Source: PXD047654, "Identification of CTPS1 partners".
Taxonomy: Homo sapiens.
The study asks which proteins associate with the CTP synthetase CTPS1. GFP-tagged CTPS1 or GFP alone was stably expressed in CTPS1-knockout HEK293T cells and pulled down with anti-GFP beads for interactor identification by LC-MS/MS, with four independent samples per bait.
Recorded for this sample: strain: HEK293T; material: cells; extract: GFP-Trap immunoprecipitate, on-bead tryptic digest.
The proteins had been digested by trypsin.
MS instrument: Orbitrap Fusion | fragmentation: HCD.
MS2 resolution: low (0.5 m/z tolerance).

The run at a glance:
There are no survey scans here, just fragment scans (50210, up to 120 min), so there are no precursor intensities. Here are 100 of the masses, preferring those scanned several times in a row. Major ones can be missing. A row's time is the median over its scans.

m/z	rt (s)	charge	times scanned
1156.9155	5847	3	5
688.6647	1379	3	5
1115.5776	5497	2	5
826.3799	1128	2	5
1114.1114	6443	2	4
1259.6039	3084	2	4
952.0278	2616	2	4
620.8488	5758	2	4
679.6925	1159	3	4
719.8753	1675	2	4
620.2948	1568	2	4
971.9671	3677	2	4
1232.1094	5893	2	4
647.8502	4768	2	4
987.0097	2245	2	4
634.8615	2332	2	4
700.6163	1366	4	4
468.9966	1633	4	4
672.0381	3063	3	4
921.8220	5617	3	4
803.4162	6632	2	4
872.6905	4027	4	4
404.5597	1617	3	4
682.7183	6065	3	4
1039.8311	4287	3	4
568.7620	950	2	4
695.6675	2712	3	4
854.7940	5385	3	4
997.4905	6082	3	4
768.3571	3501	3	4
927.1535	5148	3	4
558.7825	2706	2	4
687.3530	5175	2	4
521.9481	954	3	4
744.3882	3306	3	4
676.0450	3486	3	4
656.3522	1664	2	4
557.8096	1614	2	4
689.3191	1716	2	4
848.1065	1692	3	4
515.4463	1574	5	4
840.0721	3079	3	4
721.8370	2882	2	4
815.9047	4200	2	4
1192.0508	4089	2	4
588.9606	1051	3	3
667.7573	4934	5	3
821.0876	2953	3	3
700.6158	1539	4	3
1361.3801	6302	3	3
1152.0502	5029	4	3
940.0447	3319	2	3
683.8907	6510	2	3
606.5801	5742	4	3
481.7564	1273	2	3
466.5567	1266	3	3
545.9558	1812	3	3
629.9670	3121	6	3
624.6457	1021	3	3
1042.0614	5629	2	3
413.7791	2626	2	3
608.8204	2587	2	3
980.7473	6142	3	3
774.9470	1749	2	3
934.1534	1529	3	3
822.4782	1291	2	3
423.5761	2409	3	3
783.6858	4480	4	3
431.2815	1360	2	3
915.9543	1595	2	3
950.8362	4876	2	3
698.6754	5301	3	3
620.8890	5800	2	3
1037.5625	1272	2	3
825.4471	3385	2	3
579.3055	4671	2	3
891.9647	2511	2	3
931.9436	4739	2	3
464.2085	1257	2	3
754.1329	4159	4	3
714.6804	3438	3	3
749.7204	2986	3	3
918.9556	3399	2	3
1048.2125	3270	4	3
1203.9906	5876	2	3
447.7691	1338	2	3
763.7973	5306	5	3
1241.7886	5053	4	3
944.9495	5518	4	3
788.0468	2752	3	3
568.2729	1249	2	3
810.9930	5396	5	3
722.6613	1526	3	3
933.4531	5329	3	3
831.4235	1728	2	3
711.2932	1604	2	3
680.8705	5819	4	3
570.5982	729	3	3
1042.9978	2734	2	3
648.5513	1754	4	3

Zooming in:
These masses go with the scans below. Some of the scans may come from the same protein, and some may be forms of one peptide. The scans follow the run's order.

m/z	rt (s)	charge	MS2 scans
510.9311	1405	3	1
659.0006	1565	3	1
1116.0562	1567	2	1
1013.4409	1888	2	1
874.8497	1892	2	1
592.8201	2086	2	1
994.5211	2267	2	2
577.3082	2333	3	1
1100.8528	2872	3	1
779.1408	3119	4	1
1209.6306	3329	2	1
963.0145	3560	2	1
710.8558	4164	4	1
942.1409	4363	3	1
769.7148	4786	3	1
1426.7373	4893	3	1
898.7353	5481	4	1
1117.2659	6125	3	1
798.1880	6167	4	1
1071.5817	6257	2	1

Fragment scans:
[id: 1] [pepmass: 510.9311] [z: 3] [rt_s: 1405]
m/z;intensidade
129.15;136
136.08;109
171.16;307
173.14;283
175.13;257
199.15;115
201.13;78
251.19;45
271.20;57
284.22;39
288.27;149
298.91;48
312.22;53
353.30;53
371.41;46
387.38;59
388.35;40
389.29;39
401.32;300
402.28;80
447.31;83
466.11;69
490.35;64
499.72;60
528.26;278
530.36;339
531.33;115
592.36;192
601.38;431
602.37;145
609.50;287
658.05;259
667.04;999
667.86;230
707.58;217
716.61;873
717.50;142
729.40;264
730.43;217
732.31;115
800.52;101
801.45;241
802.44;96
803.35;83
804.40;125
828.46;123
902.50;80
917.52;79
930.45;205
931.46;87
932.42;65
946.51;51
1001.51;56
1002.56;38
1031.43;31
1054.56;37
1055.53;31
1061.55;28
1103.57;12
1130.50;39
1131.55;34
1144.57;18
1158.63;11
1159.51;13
Interpretation: VVDRDSEEAEIIR
Estimated probability: 99%
Alternatives: none in contention
Protein: Poly [ADP-ribose] polymerase 1 (PARP1, P09874)
Peak assignments: {"171.16": "a2", "175.13": "y1", "199.15": "b2", "201.13": "y3 2+", "271.20": "y2-NH3", "288.27": "y2", "401.32": "y3", "402.28": "y3 isotope", "530.36": "y4", "601.38": "y5", "602.37": "y5 isotope", "609.50": "y10 2+", "658.05": "y11-H2O 2+", "667.04": "y11 2+", "707.58": "y12-H2O 2+", "716.61": "y12 2+", "801.45": "b7", "802.44": "b7 isotope", "930.45": "b8", "931.46": "b8 isotope", "946.51": "y8", "1001.51": "b9", "1002.56": "b9 isotope", "1061.55": "y9", "1130.50": "b10", "1131.55": "b10 isotope"}

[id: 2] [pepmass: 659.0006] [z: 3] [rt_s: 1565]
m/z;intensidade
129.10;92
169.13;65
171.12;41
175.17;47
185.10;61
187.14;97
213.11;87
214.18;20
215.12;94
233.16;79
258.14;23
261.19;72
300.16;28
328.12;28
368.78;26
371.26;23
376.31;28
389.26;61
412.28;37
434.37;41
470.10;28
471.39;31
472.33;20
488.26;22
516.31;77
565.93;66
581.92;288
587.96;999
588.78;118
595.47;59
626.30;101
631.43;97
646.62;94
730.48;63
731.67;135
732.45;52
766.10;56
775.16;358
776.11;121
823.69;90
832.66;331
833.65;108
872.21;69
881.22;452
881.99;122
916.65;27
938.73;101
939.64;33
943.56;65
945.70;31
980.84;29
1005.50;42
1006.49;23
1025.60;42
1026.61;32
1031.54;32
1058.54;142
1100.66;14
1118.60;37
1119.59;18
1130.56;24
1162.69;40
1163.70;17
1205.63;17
Interpretation: VDPDSGLEHSAHVLEKGGK
Estimated probability: 99%
Alternatives: none in contention
Protein: Poly [ADP-ribose] polymerase 1 (PARP1, P09874)
Peak assignments: {"129.10": "y1-H2O", "187.14": "a2 or y2-NH3", "215.12": "b2", "261.19": "y3", "371.26": "y4-H2O", "389.26": "y4", "434.37": "y8 2+", "470.10": "y9 2+", "581.92": "y11 2+", "587.96": "y17 3+", "626.30": "y18 3+", "631.43": "y6", "646.62": "y12 2+", "730.48": "y7", "731.67": "y14 2+", "775.16": "y15 2+", "823.69": "y16-H2O 2+", "832.66": "y16 2+", "881.22": "y17 2+", "938.73": "y18 2+ or y9", "1025.60": "y10", "1026.61": "y10 isotope", "1162.69": "y11", "1163.70": "y11 isotope"}

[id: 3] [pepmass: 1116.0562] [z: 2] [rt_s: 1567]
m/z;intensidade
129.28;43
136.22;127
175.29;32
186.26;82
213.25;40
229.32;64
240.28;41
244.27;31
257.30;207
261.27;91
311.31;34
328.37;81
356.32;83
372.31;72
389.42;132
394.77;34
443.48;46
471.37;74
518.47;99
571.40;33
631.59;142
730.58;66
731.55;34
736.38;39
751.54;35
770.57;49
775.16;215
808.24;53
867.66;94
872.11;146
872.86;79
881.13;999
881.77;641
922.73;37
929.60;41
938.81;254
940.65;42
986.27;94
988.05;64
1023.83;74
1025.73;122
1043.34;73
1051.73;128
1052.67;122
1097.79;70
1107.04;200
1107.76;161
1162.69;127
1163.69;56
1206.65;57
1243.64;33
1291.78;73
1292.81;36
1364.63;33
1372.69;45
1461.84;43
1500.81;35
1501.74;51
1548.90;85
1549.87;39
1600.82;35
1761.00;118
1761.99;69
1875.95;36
Relative to scan 2, the neutral mass is about 256.12 Da heavier. Shared peaks include that scan's y3, y4, y6, y7, y10, y11, y15 2+ and y17 2+. Shifted by that mass: scan 2's b2 to 471.37 (b6 here).
Interpretation: GGAAVDPDSGLEHSAHVLEKGGK
Estimated probability: 99%
Alternatives: none in contention
Protein: Poly [ADP-ribose] polymerase 1 (PARP1, P09874)
Peak assignments: {"129.28": "y1-H2O", "186.26": "b3", "229.32": "a4", "240.28": "b4-NH3", "244.27": "y3-NH3", "257.30": "b4", "261.27": "y3", "328.37": "a5", "356.32": "b5", "372.31": "y4-NH3", "389.42": "y4", "443.48": "a6", "471.37": "b6", "518.47": "y5", "631.59": "y6", "730.58": "y7", "751.54": "b16 2+", "770.57": "b9", "775.16": "y15 2+", "867.66": "y8", "872.11": "y17-H2O 2+", "881.13": "y17 2+", "929.60": "y18-H2O 2+", "938.81": "y9 or y18 2+", "940.65": "b11", "986.27": "b20 2+", "988.05": "y19 2+", "1023.83": "y20 2+", "1025.73": "y10", "1043.34": "b22 2+", "1051.73": "b12-H2O", "1107.04": "precursor-H2O 2+", "1162.69": "y11", "1163.69": "y11 isotope", "1206.65": "b13", "1291.78": "y12", "1292.81": "y12 isotope", "1364.63": "b15", "1461.84": "y14", "1501.74": "b16", "1548.90": "y15", "1549.87": "y15 isotope", "1600.82": "b17", "1761.00": "y17", "1761.99": "y17 isotope", "1875.95": "y18"}

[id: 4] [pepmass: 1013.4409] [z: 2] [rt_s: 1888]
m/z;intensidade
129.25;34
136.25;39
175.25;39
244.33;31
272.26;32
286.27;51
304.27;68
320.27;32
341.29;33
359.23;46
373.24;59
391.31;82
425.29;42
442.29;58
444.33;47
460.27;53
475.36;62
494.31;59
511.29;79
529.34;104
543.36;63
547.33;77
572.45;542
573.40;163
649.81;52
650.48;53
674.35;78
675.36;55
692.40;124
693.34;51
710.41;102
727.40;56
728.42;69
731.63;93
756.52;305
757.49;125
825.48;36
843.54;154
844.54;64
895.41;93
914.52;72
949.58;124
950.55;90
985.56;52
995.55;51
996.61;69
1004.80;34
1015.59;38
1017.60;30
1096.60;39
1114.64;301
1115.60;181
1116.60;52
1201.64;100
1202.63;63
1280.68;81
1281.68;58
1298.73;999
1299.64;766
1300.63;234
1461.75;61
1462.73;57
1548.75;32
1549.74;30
Interpretation: STDSSSYPSPCASPSPPSSGK
Estimated probability: 99%
Alternatives: none in contention
Protein: 3'-5' RNA helicase YTHDC2 (YTHDC2, Q9H6S0)
Peak assignments: {"129.25": "y1-H2O", "136.25": "Y immonium", "286.27": "b3-H2O", "304.27": "b3", "373.24": "b4-H2O", "391.31": "b4", "460.27": "b5-H2O", "475.36": "y5", "547.33": "b6-H2O", "572.45": "y6", "573.40": "y6 isotope", "710.41": "b7-H2O", "728.42": "b7", "731.63": "y15 2+", "756.52": "y8", "757.49": "y8 isotope", "843.54": "y9", "844.54": "y9 isotope", "895.41": "b9-NH3", "914.52": "y10", "1017.60": "y11", "1096.60": "y12-H2O", "1114.64": "y12", "1115.60": "y12 isotope", "1201.64": "y13", "1202.63": "y13 isotope", "1280.68": "y14-H2O", "1298.73": "y14", "1299.64": "y14 isotope", "1461.75": "y15", "1462.73": "y15 isotope", "1548.75": "y16", "1549.74": "y16 isotope"}

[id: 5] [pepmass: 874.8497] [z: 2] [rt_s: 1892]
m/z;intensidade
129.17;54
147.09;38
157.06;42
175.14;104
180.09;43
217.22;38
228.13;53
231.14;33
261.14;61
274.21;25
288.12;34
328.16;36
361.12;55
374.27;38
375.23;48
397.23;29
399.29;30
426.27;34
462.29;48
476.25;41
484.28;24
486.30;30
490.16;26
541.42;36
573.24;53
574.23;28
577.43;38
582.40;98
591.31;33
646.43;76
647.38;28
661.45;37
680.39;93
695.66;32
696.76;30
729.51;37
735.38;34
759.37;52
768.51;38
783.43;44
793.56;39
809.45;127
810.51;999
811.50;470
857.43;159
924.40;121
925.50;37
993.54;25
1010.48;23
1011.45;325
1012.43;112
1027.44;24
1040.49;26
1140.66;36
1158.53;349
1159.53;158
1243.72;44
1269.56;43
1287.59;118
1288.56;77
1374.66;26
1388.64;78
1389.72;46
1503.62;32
Interpretation: SSADTEFSDECTTAER
Estimated probability: 99%
Alternatives: none in contention
Protein: 3'-5' RNA helicase YTHDC2 (YTHDC2, Q9H6S0)
Peak assignments: {"147.09": "a2", "157.06": "b2-H2O", "175.14": "b2 or y1", "228.13": "b3-H2O", "361.12": "b4", "375.23": "y3", "462.29": "b5", "476.25": "y4", "573.24": "b6-H2O", "577.43": "y5", "591.31": "b6", "680.39": "y6", "809.45": "y7", "924.40": "y8", "925.50": "y8 isotope", "993.54": "y9-H2O", "1011.45": "y9", "1012.43": "y9 isotope", "1140.66": "y10-H2O", "1158.53": "y10", "1159.53": "y10 isotope", "1269.56": "y11-H2O", "1287.59": "y11", "1288.56": "y11 isotope", "1374.66": "b13", "1388.64": "y12", "1389.72": "y12 isotope", "1503.62": "y13"}

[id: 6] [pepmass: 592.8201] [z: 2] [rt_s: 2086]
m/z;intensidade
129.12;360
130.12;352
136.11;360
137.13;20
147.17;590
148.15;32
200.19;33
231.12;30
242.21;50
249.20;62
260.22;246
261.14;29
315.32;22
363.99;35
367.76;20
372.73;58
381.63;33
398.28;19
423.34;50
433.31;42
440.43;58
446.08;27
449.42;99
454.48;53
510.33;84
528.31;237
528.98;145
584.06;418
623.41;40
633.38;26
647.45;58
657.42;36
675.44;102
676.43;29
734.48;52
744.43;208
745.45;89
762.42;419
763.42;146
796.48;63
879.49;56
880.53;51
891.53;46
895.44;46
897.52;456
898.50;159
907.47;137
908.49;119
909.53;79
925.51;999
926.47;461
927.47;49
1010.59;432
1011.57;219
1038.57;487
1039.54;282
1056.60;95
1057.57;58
Interpretation: EFREISYLK
Estimated probability: 99%
Alternatives: none in contention
Protein: Poly [ADP-ribose] polymerase 1 (PARP1, P09874)
Peak assignments: {"129.12": "y1-H2O", "136.11": "Y immonium", "147.17": "y1", "242.21": "y2-H2O", "249.20": "a2", "260.22": "y2", "367.76": "y6-H2O 2+", "423.34": "y3", "433.31": "b3", "510.33": "y4", "528.31": "y8 2+", "584.06": "precursor-H2O 2+", "623.41": "y5", "647.45": "a5", "657.42": "b5-H2O", "675.44": "b5", "676.43": "b5 isotope", "744.43": "b6-H2O", "745.45": "b6-H2O isotope", "762.42": "b6", "763.42": "b6 isotope", "891.53": "y7-NH3", "907.47": "b7-H2O", "925.51": "b7", "926.47": "b7 isotope", "1038.57": "b8", "1039.54": "b8 isotope"}

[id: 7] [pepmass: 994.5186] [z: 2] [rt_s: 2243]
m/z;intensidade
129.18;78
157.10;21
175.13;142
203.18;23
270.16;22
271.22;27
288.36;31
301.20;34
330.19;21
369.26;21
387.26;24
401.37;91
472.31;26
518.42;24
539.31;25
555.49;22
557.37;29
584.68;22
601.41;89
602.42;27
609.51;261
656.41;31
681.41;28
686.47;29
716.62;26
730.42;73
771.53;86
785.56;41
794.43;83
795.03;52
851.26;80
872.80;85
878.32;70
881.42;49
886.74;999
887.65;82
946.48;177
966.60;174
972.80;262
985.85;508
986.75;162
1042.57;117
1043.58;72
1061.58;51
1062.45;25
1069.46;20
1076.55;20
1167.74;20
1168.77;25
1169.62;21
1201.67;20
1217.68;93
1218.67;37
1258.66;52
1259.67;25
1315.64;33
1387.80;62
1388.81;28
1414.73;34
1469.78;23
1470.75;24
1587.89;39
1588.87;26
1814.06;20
Against scan 1, this peptide measures about 457.25 Da heavier. The peaks in common include scan 1's y1, y2, y3, y5, y8, y9, y10 2+ and y12 2+. Shifted by that mass: that scan's b2 to 656.41 (b6 here), b7 to 1258.66 (b11 here), b8 to 1387.80 (b12 here), b10 to 1587.89 (b14 here).
Interpretation: TDIKVVDRDSEEAEIIR
Estimated probability: 99%
Alternatives: none in contention
Protein: Poly [ADP-ribose] polymerase 1 (PARP1, P09874)
Peak assignments: {"157.10": "y1-H2O", "175.13": "y1", "270.16": "y2-H2O", "271.22": "y2-NH3", "288.36": "y2", "330.19": "b3", "401.37": "y3", "539.31": "b5-H2O", "557.37": "b5", "601.41": "y5", "602.42": "y5 isotope", "609.51": "y10 2+", "656.41": "b6", "716.62": "y12 2+", "730.42": "y6", "771.53": "b7", "794.43": "b14 2+", "886.74": "y15 2+", "946.48": "y8", "985.85": "precursor-H2O 2+", "1042.57": "b9", "1061.58": "y9", "1062.45": "y9 isotope", "1217.68": "y10", "1218.67": "y10 isotope", "1258.66": "b11", "1259.67": "b11 isotope", "1315.64": "y11-NH3", "1387.80": "b12", "1388.81": "b12 isotope", "1414.73": "y12-NH3", "1587.89": "b14", "1588.87": "b14 isotope", "1814.06": "b16"}

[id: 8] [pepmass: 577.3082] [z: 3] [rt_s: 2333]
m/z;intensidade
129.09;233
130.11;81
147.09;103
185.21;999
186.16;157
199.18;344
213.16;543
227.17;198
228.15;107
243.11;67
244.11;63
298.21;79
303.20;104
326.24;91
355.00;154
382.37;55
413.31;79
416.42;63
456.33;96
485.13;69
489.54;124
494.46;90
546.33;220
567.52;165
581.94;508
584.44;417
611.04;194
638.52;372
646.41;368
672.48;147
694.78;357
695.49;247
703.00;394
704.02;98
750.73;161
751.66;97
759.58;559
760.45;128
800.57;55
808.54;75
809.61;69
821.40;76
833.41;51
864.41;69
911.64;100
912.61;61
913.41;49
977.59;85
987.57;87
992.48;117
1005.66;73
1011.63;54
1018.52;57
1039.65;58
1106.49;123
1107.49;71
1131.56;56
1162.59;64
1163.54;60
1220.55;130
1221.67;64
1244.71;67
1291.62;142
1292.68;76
Interpretation: LVILANNC[+305.0682]PALRK
Estimated probability: 90%
Alternatives: none in contention
Protein: Large ribosomal subunit protein eL30 (RPL30, P62888)
Peak assignments: {"129.09": "y1-H2O", "147.09": "y1", "185.21": "a2", "213.16": "b2", "298.21": "a3", "303.20": "y2", "326.24": "b3", "416.42": "y3", "584.44": "y5", "611.04": "y8 2+", "646.41": "y9 2+", "703.00": "y10 2+", "759.58": "y11 2+", "992.48": "y6", "1106.49": "y7", "1107.49": "y7 isotope", "1220.55": "y8", "1221.67": "y8 isotope", "1291.62": "y9", "1292.68": "y9 isotope"}

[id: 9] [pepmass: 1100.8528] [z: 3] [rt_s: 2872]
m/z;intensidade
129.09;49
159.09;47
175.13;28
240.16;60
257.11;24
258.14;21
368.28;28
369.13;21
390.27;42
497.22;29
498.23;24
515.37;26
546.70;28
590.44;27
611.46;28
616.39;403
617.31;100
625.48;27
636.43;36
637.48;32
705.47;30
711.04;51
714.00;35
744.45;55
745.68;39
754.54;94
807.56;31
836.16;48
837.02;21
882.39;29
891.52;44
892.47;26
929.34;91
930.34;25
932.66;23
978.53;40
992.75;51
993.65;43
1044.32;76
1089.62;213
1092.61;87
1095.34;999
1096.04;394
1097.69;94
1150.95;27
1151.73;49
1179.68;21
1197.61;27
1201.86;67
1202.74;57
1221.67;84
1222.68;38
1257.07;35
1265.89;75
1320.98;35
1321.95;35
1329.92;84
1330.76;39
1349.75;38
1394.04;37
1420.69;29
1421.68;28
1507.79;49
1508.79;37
Interpretation: QQEEKQQTTLTEWYSAQENSFKPESQR
Estimated probability: 99%
Alternatives: none in contention
Protein: 3'-5' RNA helicase YTHDC2 (YTHDC2, Q9H6S0)
Peak assignments: {"159.09": "W immonium", "175.13": "y1", "240.16": "b2-NH3", "257.11": "b2", "368.28": "b3-H2O", "390.27": "y3", "497.22": "b4-H2O", "515.37": "b4", "611.46": "y10 2+", "616.39": "y5", "617.31": "y5 isotope", "711.04": "y12 2+", "744.45": "y6", "754.54": "y13 2+", "836.16": "y14 2+", "891.52": "y7", "892.47": "y7 isotope", "929.34": "y15 2+", "978.53": "y8", "1092.61": "y9", "1095.34": "precursor-H2O 3+", "1096.04": "b18-H2O 2+", "1197.61": "b10-NH3", "1201.86": "y20 2+", "1221.67": "y10", "1222.68": "y10 isotope", "1265.89": "y21 2+", "1329.92": "y22 2+", "1349.75": "y11", "1420.69": "y12", "1421.68": "y12 isotope", "1507.79": "y13", "1508.79": "y13 isotope"}

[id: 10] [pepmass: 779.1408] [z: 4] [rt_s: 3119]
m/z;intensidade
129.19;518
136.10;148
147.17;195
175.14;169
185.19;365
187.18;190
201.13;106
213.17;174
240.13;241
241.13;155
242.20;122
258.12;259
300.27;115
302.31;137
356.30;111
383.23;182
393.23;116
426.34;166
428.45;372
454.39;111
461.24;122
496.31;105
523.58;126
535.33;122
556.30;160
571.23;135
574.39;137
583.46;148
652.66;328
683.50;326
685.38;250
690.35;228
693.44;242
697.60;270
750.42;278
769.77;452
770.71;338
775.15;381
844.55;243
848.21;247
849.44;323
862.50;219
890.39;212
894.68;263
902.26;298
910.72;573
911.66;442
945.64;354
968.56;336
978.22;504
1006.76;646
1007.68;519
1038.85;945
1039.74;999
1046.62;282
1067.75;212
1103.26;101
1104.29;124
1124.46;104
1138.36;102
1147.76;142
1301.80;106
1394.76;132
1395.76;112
Interpretation: HGATHVFASKESELTDEDITTILERGEK
Estimated probability: 90%
Alternatives: none in contention
Protein: SWI/SNF-related matrix-associated actin-dependent regulator of chromatin subfamily A member 1 (SMARCA1, P28370)
Peak assignments: {"129.19": "y1-H2O", "147.17": "y1", "258.12": "y2-H2O", "302.31": "b6 2+", "571.23": "b16 3+", "583.46": "b11 2+", "652.66": "b18 3+", "690.35": "b19 3+", "750.42": "b7", "844.55": "y7", "890.39": "b9-H2O", "945.64": "y8", "978.22": "b18 2+", "1039.74": "y18 2+", "1046.62": "y9"}

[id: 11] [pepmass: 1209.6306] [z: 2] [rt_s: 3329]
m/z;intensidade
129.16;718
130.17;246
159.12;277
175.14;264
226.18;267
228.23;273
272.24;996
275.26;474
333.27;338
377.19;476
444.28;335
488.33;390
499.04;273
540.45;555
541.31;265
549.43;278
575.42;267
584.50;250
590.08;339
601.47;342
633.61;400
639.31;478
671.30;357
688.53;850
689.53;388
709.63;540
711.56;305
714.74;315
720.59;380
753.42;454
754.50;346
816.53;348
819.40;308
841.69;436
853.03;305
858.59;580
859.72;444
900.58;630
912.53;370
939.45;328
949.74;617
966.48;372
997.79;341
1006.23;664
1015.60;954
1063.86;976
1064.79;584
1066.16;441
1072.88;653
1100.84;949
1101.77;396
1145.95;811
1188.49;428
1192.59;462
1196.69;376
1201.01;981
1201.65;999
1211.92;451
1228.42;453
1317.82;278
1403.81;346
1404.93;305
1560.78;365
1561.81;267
Interpretation: RVTFALPDDAETEDTGVLNVKK
Estimated probability: 90%
Alternatives: none in contention
Protein: U3 small nucleolar ribonucleoprotein protein MPP10 (MPHOSPH10, O00566)
Peak assignments: {"129.16": "a1 or y1-H2O", "228.23": "a2", "275.26": "y2", "488.33": "y4", "575.42": "b5", "584.50": "y5-NH3", "601.47": "y5", "688.53": "b6", "689.53": "b6 isotope", "858.59": "y8", "900.58": "b8", "1015.60": "b9", "1201.01": "precursor-H2O 2+", "1403.81": "y13", "1404.93": "y13 isotope", "1560.78": "b14", "1561.81": "b14 isotope"}

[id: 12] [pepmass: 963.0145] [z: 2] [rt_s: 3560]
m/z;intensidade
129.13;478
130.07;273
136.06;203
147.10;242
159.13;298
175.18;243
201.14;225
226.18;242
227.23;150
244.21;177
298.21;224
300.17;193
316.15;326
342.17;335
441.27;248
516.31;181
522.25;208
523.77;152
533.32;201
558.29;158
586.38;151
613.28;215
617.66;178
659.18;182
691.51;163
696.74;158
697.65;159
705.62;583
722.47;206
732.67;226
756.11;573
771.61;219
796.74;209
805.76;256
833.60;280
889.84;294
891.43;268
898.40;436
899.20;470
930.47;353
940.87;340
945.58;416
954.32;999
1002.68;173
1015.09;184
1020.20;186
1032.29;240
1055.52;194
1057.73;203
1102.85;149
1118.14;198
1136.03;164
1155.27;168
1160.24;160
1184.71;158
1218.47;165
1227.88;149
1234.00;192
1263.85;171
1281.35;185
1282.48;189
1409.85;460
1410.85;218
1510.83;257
Interpretation: EWVTPKEFREISYLK
Estimated probability: 99%
Alternatives: none in contention
Protein: Poly [ADP-ribose] polymerase 1 (PARP1, P09874)
Peak assignments: {"129.13": "y1-H2O", "136.06": "Y immonium", "147.10": "y1", "159.13": "W immonium", "298.21": "b2-H2O", "316.15": "b2", "516.31": "b4", "613.28": "b5", "705.62": "y11 2+", "756.11": "y12 2+", "805.76": "y13 2+", "833.60": "b13 2+", "891.43": "y7-NH3", "898.40": "y14 2+", "954.32": "precursor-H2O 2+", "1055.52": "y8", "1184.71": "y9", "1409.85": "y11", "1410.85": "y11 isotope", "1510.83": "y12"}

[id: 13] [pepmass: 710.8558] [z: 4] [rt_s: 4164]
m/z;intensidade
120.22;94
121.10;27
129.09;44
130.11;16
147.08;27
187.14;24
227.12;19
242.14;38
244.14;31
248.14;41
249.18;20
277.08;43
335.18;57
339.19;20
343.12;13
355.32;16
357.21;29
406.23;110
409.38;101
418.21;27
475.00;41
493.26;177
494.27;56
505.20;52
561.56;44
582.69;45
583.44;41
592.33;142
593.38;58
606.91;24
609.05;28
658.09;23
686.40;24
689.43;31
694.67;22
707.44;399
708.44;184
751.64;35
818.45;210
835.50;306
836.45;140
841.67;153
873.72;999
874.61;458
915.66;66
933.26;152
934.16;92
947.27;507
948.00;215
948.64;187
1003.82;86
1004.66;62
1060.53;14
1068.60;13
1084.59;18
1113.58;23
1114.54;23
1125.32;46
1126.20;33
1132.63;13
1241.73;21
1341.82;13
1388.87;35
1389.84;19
Interpretation: M[+15.9949]EEVKEANIRVVSEDFLQDVSASTK
Estimated probability: 99%
Alternatives: none in contention
Protein: Poly [ADP-ribose] polymerase 1 (PARP1, P09874)
Peak assignments: {"120.22": "F immonium", "129.09": "y1-H2O", "147.08": "y1", "248.14": "y2", "277.08": "b2", "335.18": "y3", "406.23": "y4", "409.38": "y8-H2O 2+", "418.21": "y8 2+", "475.00": "y9 2+", "493.26": "y5", "494.27": "y5 isotope", "505.20": "b4", "592.33": "y6", "593.38": "y6 isotope", "609.05": "b10 2+", "689.43": "y7-H2O", "707.44": "y7", "708.44": "y7 isotope", "751.64": "b13 2+", "818.45": "y8-NH3", "835.50": "y8", "836.45": "y8 isotope", "873.72": "b15 2+", "948.00": "y17 2+", "948.64": "y9", "1003.82": "b17 2+", "1060.53": "b9", "1125.32": "b19 2+"}

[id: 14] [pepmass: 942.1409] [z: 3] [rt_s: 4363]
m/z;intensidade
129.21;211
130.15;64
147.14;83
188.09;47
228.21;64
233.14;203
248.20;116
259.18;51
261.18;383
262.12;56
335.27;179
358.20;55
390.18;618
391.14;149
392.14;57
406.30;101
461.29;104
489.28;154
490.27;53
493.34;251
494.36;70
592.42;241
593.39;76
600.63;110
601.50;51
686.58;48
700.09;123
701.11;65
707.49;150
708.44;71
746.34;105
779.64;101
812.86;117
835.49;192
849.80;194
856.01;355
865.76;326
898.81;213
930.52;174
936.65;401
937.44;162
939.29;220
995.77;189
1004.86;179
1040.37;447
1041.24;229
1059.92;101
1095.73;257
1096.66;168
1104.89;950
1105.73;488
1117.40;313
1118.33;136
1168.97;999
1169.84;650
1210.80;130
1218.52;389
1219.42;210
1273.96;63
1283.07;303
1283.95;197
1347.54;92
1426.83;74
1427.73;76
Relative to scan 13, this peptide measures about 15.99 Da lighter. The peaks in common include scan 13's y1, y2, y3, y4, y5, y6, y7 and y8. Moved by the same mass, divided by the ion's charge: scan 13's b2 to 261.18, b4 to 489.28, b15 2+ to 865.76, b19 2+ to 1117.40.
Interpretation: MEEVKEANIRVVSEDFLQDVSASTK
Estimated probability: 99%
Alternatives: none in contention
Protein: Poly [ADP-ribose] polymerase 1 (PARP1, P09874)
Peak assignments: {"129.21": "y1-H2O", "147.14": "y1", "233.14": "a2", "248.20": "y2", "261.18": "b2", "335.27": "y3", "390.18": "b3", "391.14": "b3 isotope", "406.30": "y4", "489.28": "b4", "490.27": "b4 isotope", "493.34": "y5", "494.36": "y5 isotope", "592.42": "y6", "593.39": "y6 isotope", "700.09": "b12 2+", "707.49": "y7", "708.44": "y7 isotope", "746.34": "b6", "779.64": "y21 3+", "812.86": "y15 2+ or y22 3+", "835.49": "y8", "865.76": "b15 2+", "898.81": "y24 3+", "939.29": "b16 2+ or y17-NH3 2+", "995.77": "b17 2+ or y18-H2O 2+", "1004.86": "y18 2+", "1040.37": "y19 2+", "1059.92": "b18 2+", "1095.73": "y10", "1096.66": "y10 isotope", "1104.89": "y20 2+", "1117.40": "b19 2+", "1168.97": "y21 2+", "1218.52": "y22 2+", "1273.96": "y23-H2O 2+", "1283.07": "y23 2+", "1347.54": "y24 2+", "1426.83": "y13", "1427.73": "y13 isotope"}

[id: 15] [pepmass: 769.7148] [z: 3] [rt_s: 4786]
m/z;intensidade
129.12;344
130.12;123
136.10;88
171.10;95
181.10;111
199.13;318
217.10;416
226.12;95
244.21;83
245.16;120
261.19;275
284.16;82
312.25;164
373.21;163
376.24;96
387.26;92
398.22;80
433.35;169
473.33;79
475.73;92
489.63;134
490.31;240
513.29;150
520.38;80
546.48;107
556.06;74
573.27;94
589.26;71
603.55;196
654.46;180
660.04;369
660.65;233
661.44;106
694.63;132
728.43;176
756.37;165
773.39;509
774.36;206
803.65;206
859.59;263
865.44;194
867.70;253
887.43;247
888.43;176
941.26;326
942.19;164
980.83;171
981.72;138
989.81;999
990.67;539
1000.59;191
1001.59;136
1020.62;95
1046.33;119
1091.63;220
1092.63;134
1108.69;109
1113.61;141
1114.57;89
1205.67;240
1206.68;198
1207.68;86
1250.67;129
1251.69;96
Interpretation: ESLPFQFAHHLLNPWNDNK
Estimated probability: 99%
Alternatives: none in contention
Protein: 3'-5' RNA helicase YTHDC2 (YTHDC2, Q9H6S0)
Peak assignments: {"129.12": "y1-H2O", "199.13": "b2-H2O", "217.10": "b2", "261.19": "y2", "312.25": "b3-H2O", "376.24": "y3", "387.26": "y6 2+", "473.33": "y4-NH3", "490.31": "y4", "520.38": "b9-H2O 2+", "654.46": "b11 2+", "660.04": "y16 3+", "694.63": "y11 2+", "756.37": "y6-NH3", "773.39": "y6", "774.36": "y6 isotope", "803.65": "y13 2+", "867.70": "y14 2+", "887.43": "y7", "888.43": "y7 isotope", "941.26": "y15 2+", "989.81": "y16 2+", "1000.59": "y8", "1001.59": "y8 isotope", "1046.33": "y17 2+", "1113.61": "y9", "1114.57": "y9 isotope", "1250.67": "y10", "1251.69": "y10 isotope"}

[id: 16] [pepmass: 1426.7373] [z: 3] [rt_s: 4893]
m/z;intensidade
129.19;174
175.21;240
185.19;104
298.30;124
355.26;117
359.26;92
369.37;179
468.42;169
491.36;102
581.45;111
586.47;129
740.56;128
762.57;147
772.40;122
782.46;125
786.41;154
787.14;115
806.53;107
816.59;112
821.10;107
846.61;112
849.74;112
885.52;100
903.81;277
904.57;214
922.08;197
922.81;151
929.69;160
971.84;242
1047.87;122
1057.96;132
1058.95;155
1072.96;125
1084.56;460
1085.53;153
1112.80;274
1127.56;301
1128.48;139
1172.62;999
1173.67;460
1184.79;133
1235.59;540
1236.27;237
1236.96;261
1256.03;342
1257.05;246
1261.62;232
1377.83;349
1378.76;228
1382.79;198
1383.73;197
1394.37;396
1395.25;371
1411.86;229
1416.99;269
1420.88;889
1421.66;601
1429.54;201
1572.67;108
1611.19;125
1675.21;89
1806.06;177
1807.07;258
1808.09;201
Interpretation: AIIAVLSTEEQSAGLQQPSGIGQRPRPMSSEELPLASSWR as its M+1 isotope
Estimated probability: 65%
Alternatives: AIIAVLSTEEQSAGLQQPSGIGQ[+0.9840]RPRPMSSEELPLASSWR (prob. 5%); AIIAVLSTEEQSAGLQQ[+0.9840]PSGIGQRPRPMSSEELPLASSWR (prob. 5%); AIIAVLSTEEQSAGLQ[+0.9840]QPSGIGQRPRPMSSEELPLASSWR (prob. 5%)
Protein: 3'-5' RNA helicase YTHDC2 (YTHDC2, Q9H6S0)
Peak assignments (first sequence): {"175.21": "y1", "185.19": "b2", "298.30": "b3", "369.37": "b4", "468.42": "b5", "581.45": "b6", "806.53": "b16 2+", "816.59": "y7", "922.08": "y16 2+", "929.69": "y8", "1047.87": "b21 2+", "1084.56": "y30 3+", "1127.56": "y31 3+", "1572.67": "y14-NH3", "1675.21": "b32 2+"}

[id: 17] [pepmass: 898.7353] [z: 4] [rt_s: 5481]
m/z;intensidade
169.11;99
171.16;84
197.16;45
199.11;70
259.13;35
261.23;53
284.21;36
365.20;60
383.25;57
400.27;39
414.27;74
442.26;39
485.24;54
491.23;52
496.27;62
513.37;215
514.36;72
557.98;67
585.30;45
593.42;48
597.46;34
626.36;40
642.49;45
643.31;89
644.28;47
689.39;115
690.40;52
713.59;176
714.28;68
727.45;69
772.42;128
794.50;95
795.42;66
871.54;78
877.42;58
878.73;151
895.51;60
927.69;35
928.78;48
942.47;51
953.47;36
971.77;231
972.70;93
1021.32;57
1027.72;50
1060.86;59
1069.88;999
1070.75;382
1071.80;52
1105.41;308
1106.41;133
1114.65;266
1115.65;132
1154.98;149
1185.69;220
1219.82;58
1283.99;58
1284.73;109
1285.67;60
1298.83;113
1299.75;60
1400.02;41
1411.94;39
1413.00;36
Interpretation: VVSNLPAITMEEVAPVSVSDAALLAPEEIKEKNK
Estimated probability: 99%
Alternatives: none in contention
Protein: U3 small nucleolar ribonucleoprotein protein MPP10 (MPHOSPH10, O00566)
Peak assignments: {"171.16": "a2", "199.11": "b2", "261.23": "y2", "383.25": "b4-NH3", "400.27": "b4", "496.27": "b5-NH3", "513.37": "b5", "514.36": "b5 isotope", "557.98": "y9 2+", "713.59": "y20 3+", "794.50": "b8", "871.54": "y7-NH3", "878.73": "y16 2+", "895.51": "b9", "971.77": "y18 2+", "1069.88": "y20 2+", "1105.41": "y21 2+", "1114.65": "y9", "1115.65": "y9 isotope", "1154.98": "y22 2+", "1185.69": "y10", "1284.73": "b12", "1285.67": "b12 isotope", "1298.83": "y11", "1299.75": "y11 isotope", "1411.94": "y12", "1413.00": "y12 isotope"}

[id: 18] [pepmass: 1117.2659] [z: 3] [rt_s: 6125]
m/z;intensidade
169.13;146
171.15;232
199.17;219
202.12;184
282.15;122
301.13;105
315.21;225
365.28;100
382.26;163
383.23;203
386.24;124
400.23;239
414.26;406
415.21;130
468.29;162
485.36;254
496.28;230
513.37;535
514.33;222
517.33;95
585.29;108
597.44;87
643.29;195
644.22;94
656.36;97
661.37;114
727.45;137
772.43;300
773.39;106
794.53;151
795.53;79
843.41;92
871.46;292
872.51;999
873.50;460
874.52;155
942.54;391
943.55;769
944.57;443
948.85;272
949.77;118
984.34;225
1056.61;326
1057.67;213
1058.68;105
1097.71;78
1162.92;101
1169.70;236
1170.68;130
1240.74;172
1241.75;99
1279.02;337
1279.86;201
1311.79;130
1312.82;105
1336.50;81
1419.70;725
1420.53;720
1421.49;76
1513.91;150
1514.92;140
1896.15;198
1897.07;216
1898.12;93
Relative to scan 17, the neutral mass is about 242.14 Da lighter. Recurring here: scan 17's b2, b4, b5 and b8. Moved by the same mass, divided by the ion's charge: scan 17's y9 to 872.51 (y7 here), y10 to 943.55 (y8 here), y11 to 1056.61 (y9 here), y12 to 1169.70 (y10 here), y20 2+ to 948.85 (y18 2+ here).
Interpretation: VVSNLPAITMEEVAPVSVSDAALLAPEEIKEK
Estimated probability: 99%
Alternatives: none in contention
Protein: U3 small nucleolar ribonucleoprotein protein MPP10 (MPHOSPH10, O00566)
Peak assignments: {"171.15": "a2", "199.17": "b2", "382.26": "b4-H2O", "383.23": "b4-NH3", "386.24": "y3-H2O", "400.23": "b4", "485.36": "a5", "496.28": "b5-NH3", "513.37": "b5", "514.33": "b5 isotope", "517.33": "y4", "585.29": "y10 2+", "656.36": "y12 2+ or y19 3+", "794.53": "b8", "795.53": "b8 isotope", "872.51": "y7", "873.50": "y7 isotope", "943.55": "y8", "944.57": "y8 isotope", "948.85": "y18 2+", "984.34": "y19 2+ or y28 3+", "1056.61": "y9", "1057.67": "y9 isotope", "1162.92": "y22 2+", "1169.70": "y10", "1170.68": "y10 isotope", "1240.74": "y11", "1241.75": "y11 isotope", "1279.02": "y24 2+", "1311.79": "y12", "1312.82": "y12 isotope", "1419.70": "y27 2+", "1513.91": "y14", "1514.92": "y14 isotope", "1896.15": "y18", "1897.07": "y18 isotope"}

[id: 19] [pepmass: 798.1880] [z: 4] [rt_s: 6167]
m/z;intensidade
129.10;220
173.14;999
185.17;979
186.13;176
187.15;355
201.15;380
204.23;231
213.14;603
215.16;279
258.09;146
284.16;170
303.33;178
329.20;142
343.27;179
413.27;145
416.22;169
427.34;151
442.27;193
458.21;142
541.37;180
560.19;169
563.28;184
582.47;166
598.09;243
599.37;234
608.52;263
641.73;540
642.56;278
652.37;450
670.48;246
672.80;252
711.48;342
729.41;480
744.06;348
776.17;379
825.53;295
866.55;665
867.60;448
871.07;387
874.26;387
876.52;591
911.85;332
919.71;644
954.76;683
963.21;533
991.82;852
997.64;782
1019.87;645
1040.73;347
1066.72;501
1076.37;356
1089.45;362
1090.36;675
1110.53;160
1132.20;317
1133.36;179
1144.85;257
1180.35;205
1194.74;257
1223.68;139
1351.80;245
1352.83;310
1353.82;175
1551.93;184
Interpretation: SLQELFLAHILSPW[+3.9949]GAEVKAEPVEVVAPR
Estimated probability: 90%
Alternatives: none in contention
Protein: Poly [ADP-ribose] polymerase 1 (PARP1, P09874)
Peak assignments: {"173.14": "a2", "201.15": "b2", "329.20": "b3", "343.27": "y3", "416.22": "b7 2+", "442.27": "y4", "458.21": "b4", "541.37": "y5", "598.09": "y11 2+", "670.48": "y6", "776.17": "y15 2+", "866.55": "y8", "867.60": "y8 isotope", "871.07": "y16 2+", "874.26": "y24 3+", "911.85": "y25 3+", "919.71": "y17 2+", "954.76": "y26 3+", "963.21": "y18 2+", "997.64": "y27 3+", "1019.87": "y19 2+", "1066.72": "y10", "1076.37": "y20 2+", "1144.85": "y21 2+", "1180.35": "y22 2+", "1194.74": "y11", "1352.83": "b12", "1353.82": "b12 isotope", "1551.93": "y28 2+"}

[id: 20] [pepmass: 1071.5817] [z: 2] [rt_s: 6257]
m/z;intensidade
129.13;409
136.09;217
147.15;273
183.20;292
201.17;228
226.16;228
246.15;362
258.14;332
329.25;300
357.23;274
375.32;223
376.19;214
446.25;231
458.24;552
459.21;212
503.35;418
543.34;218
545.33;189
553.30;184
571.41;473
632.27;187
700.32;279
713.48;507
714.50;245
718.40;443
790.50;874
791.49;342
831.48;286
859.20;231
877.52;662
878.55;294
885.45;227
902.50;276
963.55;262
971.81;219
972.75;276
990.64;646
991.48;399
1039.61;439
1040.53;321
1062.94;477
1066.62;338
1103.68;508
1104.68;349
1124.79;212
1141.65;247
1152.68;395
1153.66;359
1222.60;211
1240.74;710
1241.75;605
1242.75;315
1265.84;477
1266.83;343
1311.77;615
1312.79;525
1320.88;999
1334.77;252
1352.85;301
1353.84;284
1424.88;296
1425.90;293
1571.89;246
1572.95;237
Compared with scan 19, this peptide measures about 1047.57 Da lighter. Recurring here: that scan's b2, b3, b4 and b12. Moved by the same mass: scan 19's y11 to 147.15 (y1 here).
Interpretation: SLQELFLAHILSPW[+3.9949]GAEVK
Estimated probability: 90%
Alternatives: none in contention
Protein: Poly [ADP-ribose] polymerase 1 (PARP1, P09874)
Peak assignments: {"129.13": "y1-H2O", "147.15": "y1", "183.20": "b2-H2O", "201.17": "b2", "246.15": "y2", "329.25": "b3", "357.23": "y3-H2O", "375.32": "y3", "446.25": "y4", "458.24": "b4", "459.21": "b4 isotope", "503.35": "y5", "543.34": "a5", "553.30": "b5-H2O", "571.41": "b5", "700.32": "b6-H2O", "718.40": "b6", "790.50": "y7", "791.49": "y7 isotope", "831.48": "b7", "877.52": "y8", "878.55": "y8 isotope", "885.45": "b8-NH3", "902.50": "b8", "971.81": "y17 2+", "990.64": "y9", "991.48": "y9 isotope", "1039.61": "b9", "1040.53": "b9 isotope", "1062.94": "precursor-H2O 2+", "1103.68": "y10", "1104.68": "y10 isotope", "1152.68": "b10", "1153.66": "b10 isotope", "1240.74": "y11", "1241.75": "y11 isotope", "1265.84": "b11", "1266.83": "b11 isotope", "1311.77": "y12", "1312.79": "y12 isotope", "1334.77": "b12-H2O", "1352.85": "b12", "1353.84": "b12 isotope", "1424.88": "y13", "1425.90": "y13 isotope", "1571.89": "y14", "1572.95": "y14 isotope"}

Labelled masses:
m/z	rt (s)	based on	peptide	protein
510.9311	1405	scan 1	VVDRDSEEAEIIR	PARP1
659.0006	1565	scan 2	VDPDSGLEHSAHVLEKGGK	PARP1
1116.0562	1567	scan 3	GGAAVDPDSGLEHSAHVLEKGGK	PARP1
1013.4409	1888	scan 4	STDSSSYPSPCASPSPPSSGK	YTHDC2
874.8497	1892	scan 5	SSADTEFSDECTTAER	YTHDC2
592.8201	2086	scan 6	EFREISYLK	PARP1
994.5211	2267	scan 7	TDIKVVDRDSEEAEIIR	PARP1
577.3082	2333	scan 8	LVILANNC[+305.0682]PALRK	RPL30
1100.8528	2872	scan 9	QQEEKQQTTLTEWYSAQENSFKPESQR	YTHDC2
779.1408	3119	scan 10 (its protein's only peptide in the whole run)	HGATHVFASKESELTDEDITTILERGEK	SMARCA1 (rests on one peptide)
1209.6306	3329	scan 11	RVTFALPDDAETEDTGVLNVKK	MPHOSPH10
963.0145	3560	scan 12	EWVTPKEFREISYLK	PARP1
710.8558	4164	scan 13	M[+15.9949]EEVKEANIRVVSEDFLQDVSASTK	PARP1
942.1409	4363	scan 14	MEEVKEANIRVVSEDFLQDVSASTK	PARP1
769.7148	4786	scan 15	ESLPFQFAHHLLNPWNDNK	YTHDC2
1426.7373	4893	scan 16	AIIAVLSTEEQSAGLQQPSGIGQRPRPMSSEELPLASSWR as its M+1 isotope (modification uncertain)	YTHDC2
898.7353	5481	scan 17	VVSNLPAITMEEVAPVSVSDAALLAPEEIKEKNK	MPHOSPH10
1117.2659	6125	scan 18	VVSNLPAITMEEVAPVSVSDAALLAPEEIKEK	MPHOSPH10
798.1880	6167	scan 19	SLQELFLAHILSPW[+3.9949]GAEVKAEPVEVVAPR	PARP1
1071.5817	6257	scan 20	SLQELFLAHILSPW[+3.9949]GAEVK	PARP1

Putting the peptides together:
- Scans 1, 2, 3, 6, 7, 12, 13, 14, 19 and 20: 9 peptides of Poly [ADP-ribose] polymerase 1 (PARP1, P09874). These scans cover residues 332-346, 443-496, 529-551 and 799-815 of its 1014 residues.
- Scans 4, 5, 9, 15 and 16: 5 peptides of 3'-5' RNA helicase YTHDC2 (YTHDC2, Q9H6S0). These scans cover residues 402-428, 1155-1194, 1201-1216, 1255-1275 and 1377-1395 of its 1430 residues.
- Scans 11, 17 and 18: 3 peptides of U3 small nucleolar ribonucleoprotein protein MPP10 (MPHOSPH10, O00566). These scans cover residues 330-351 and 526-559 of its 681 residues.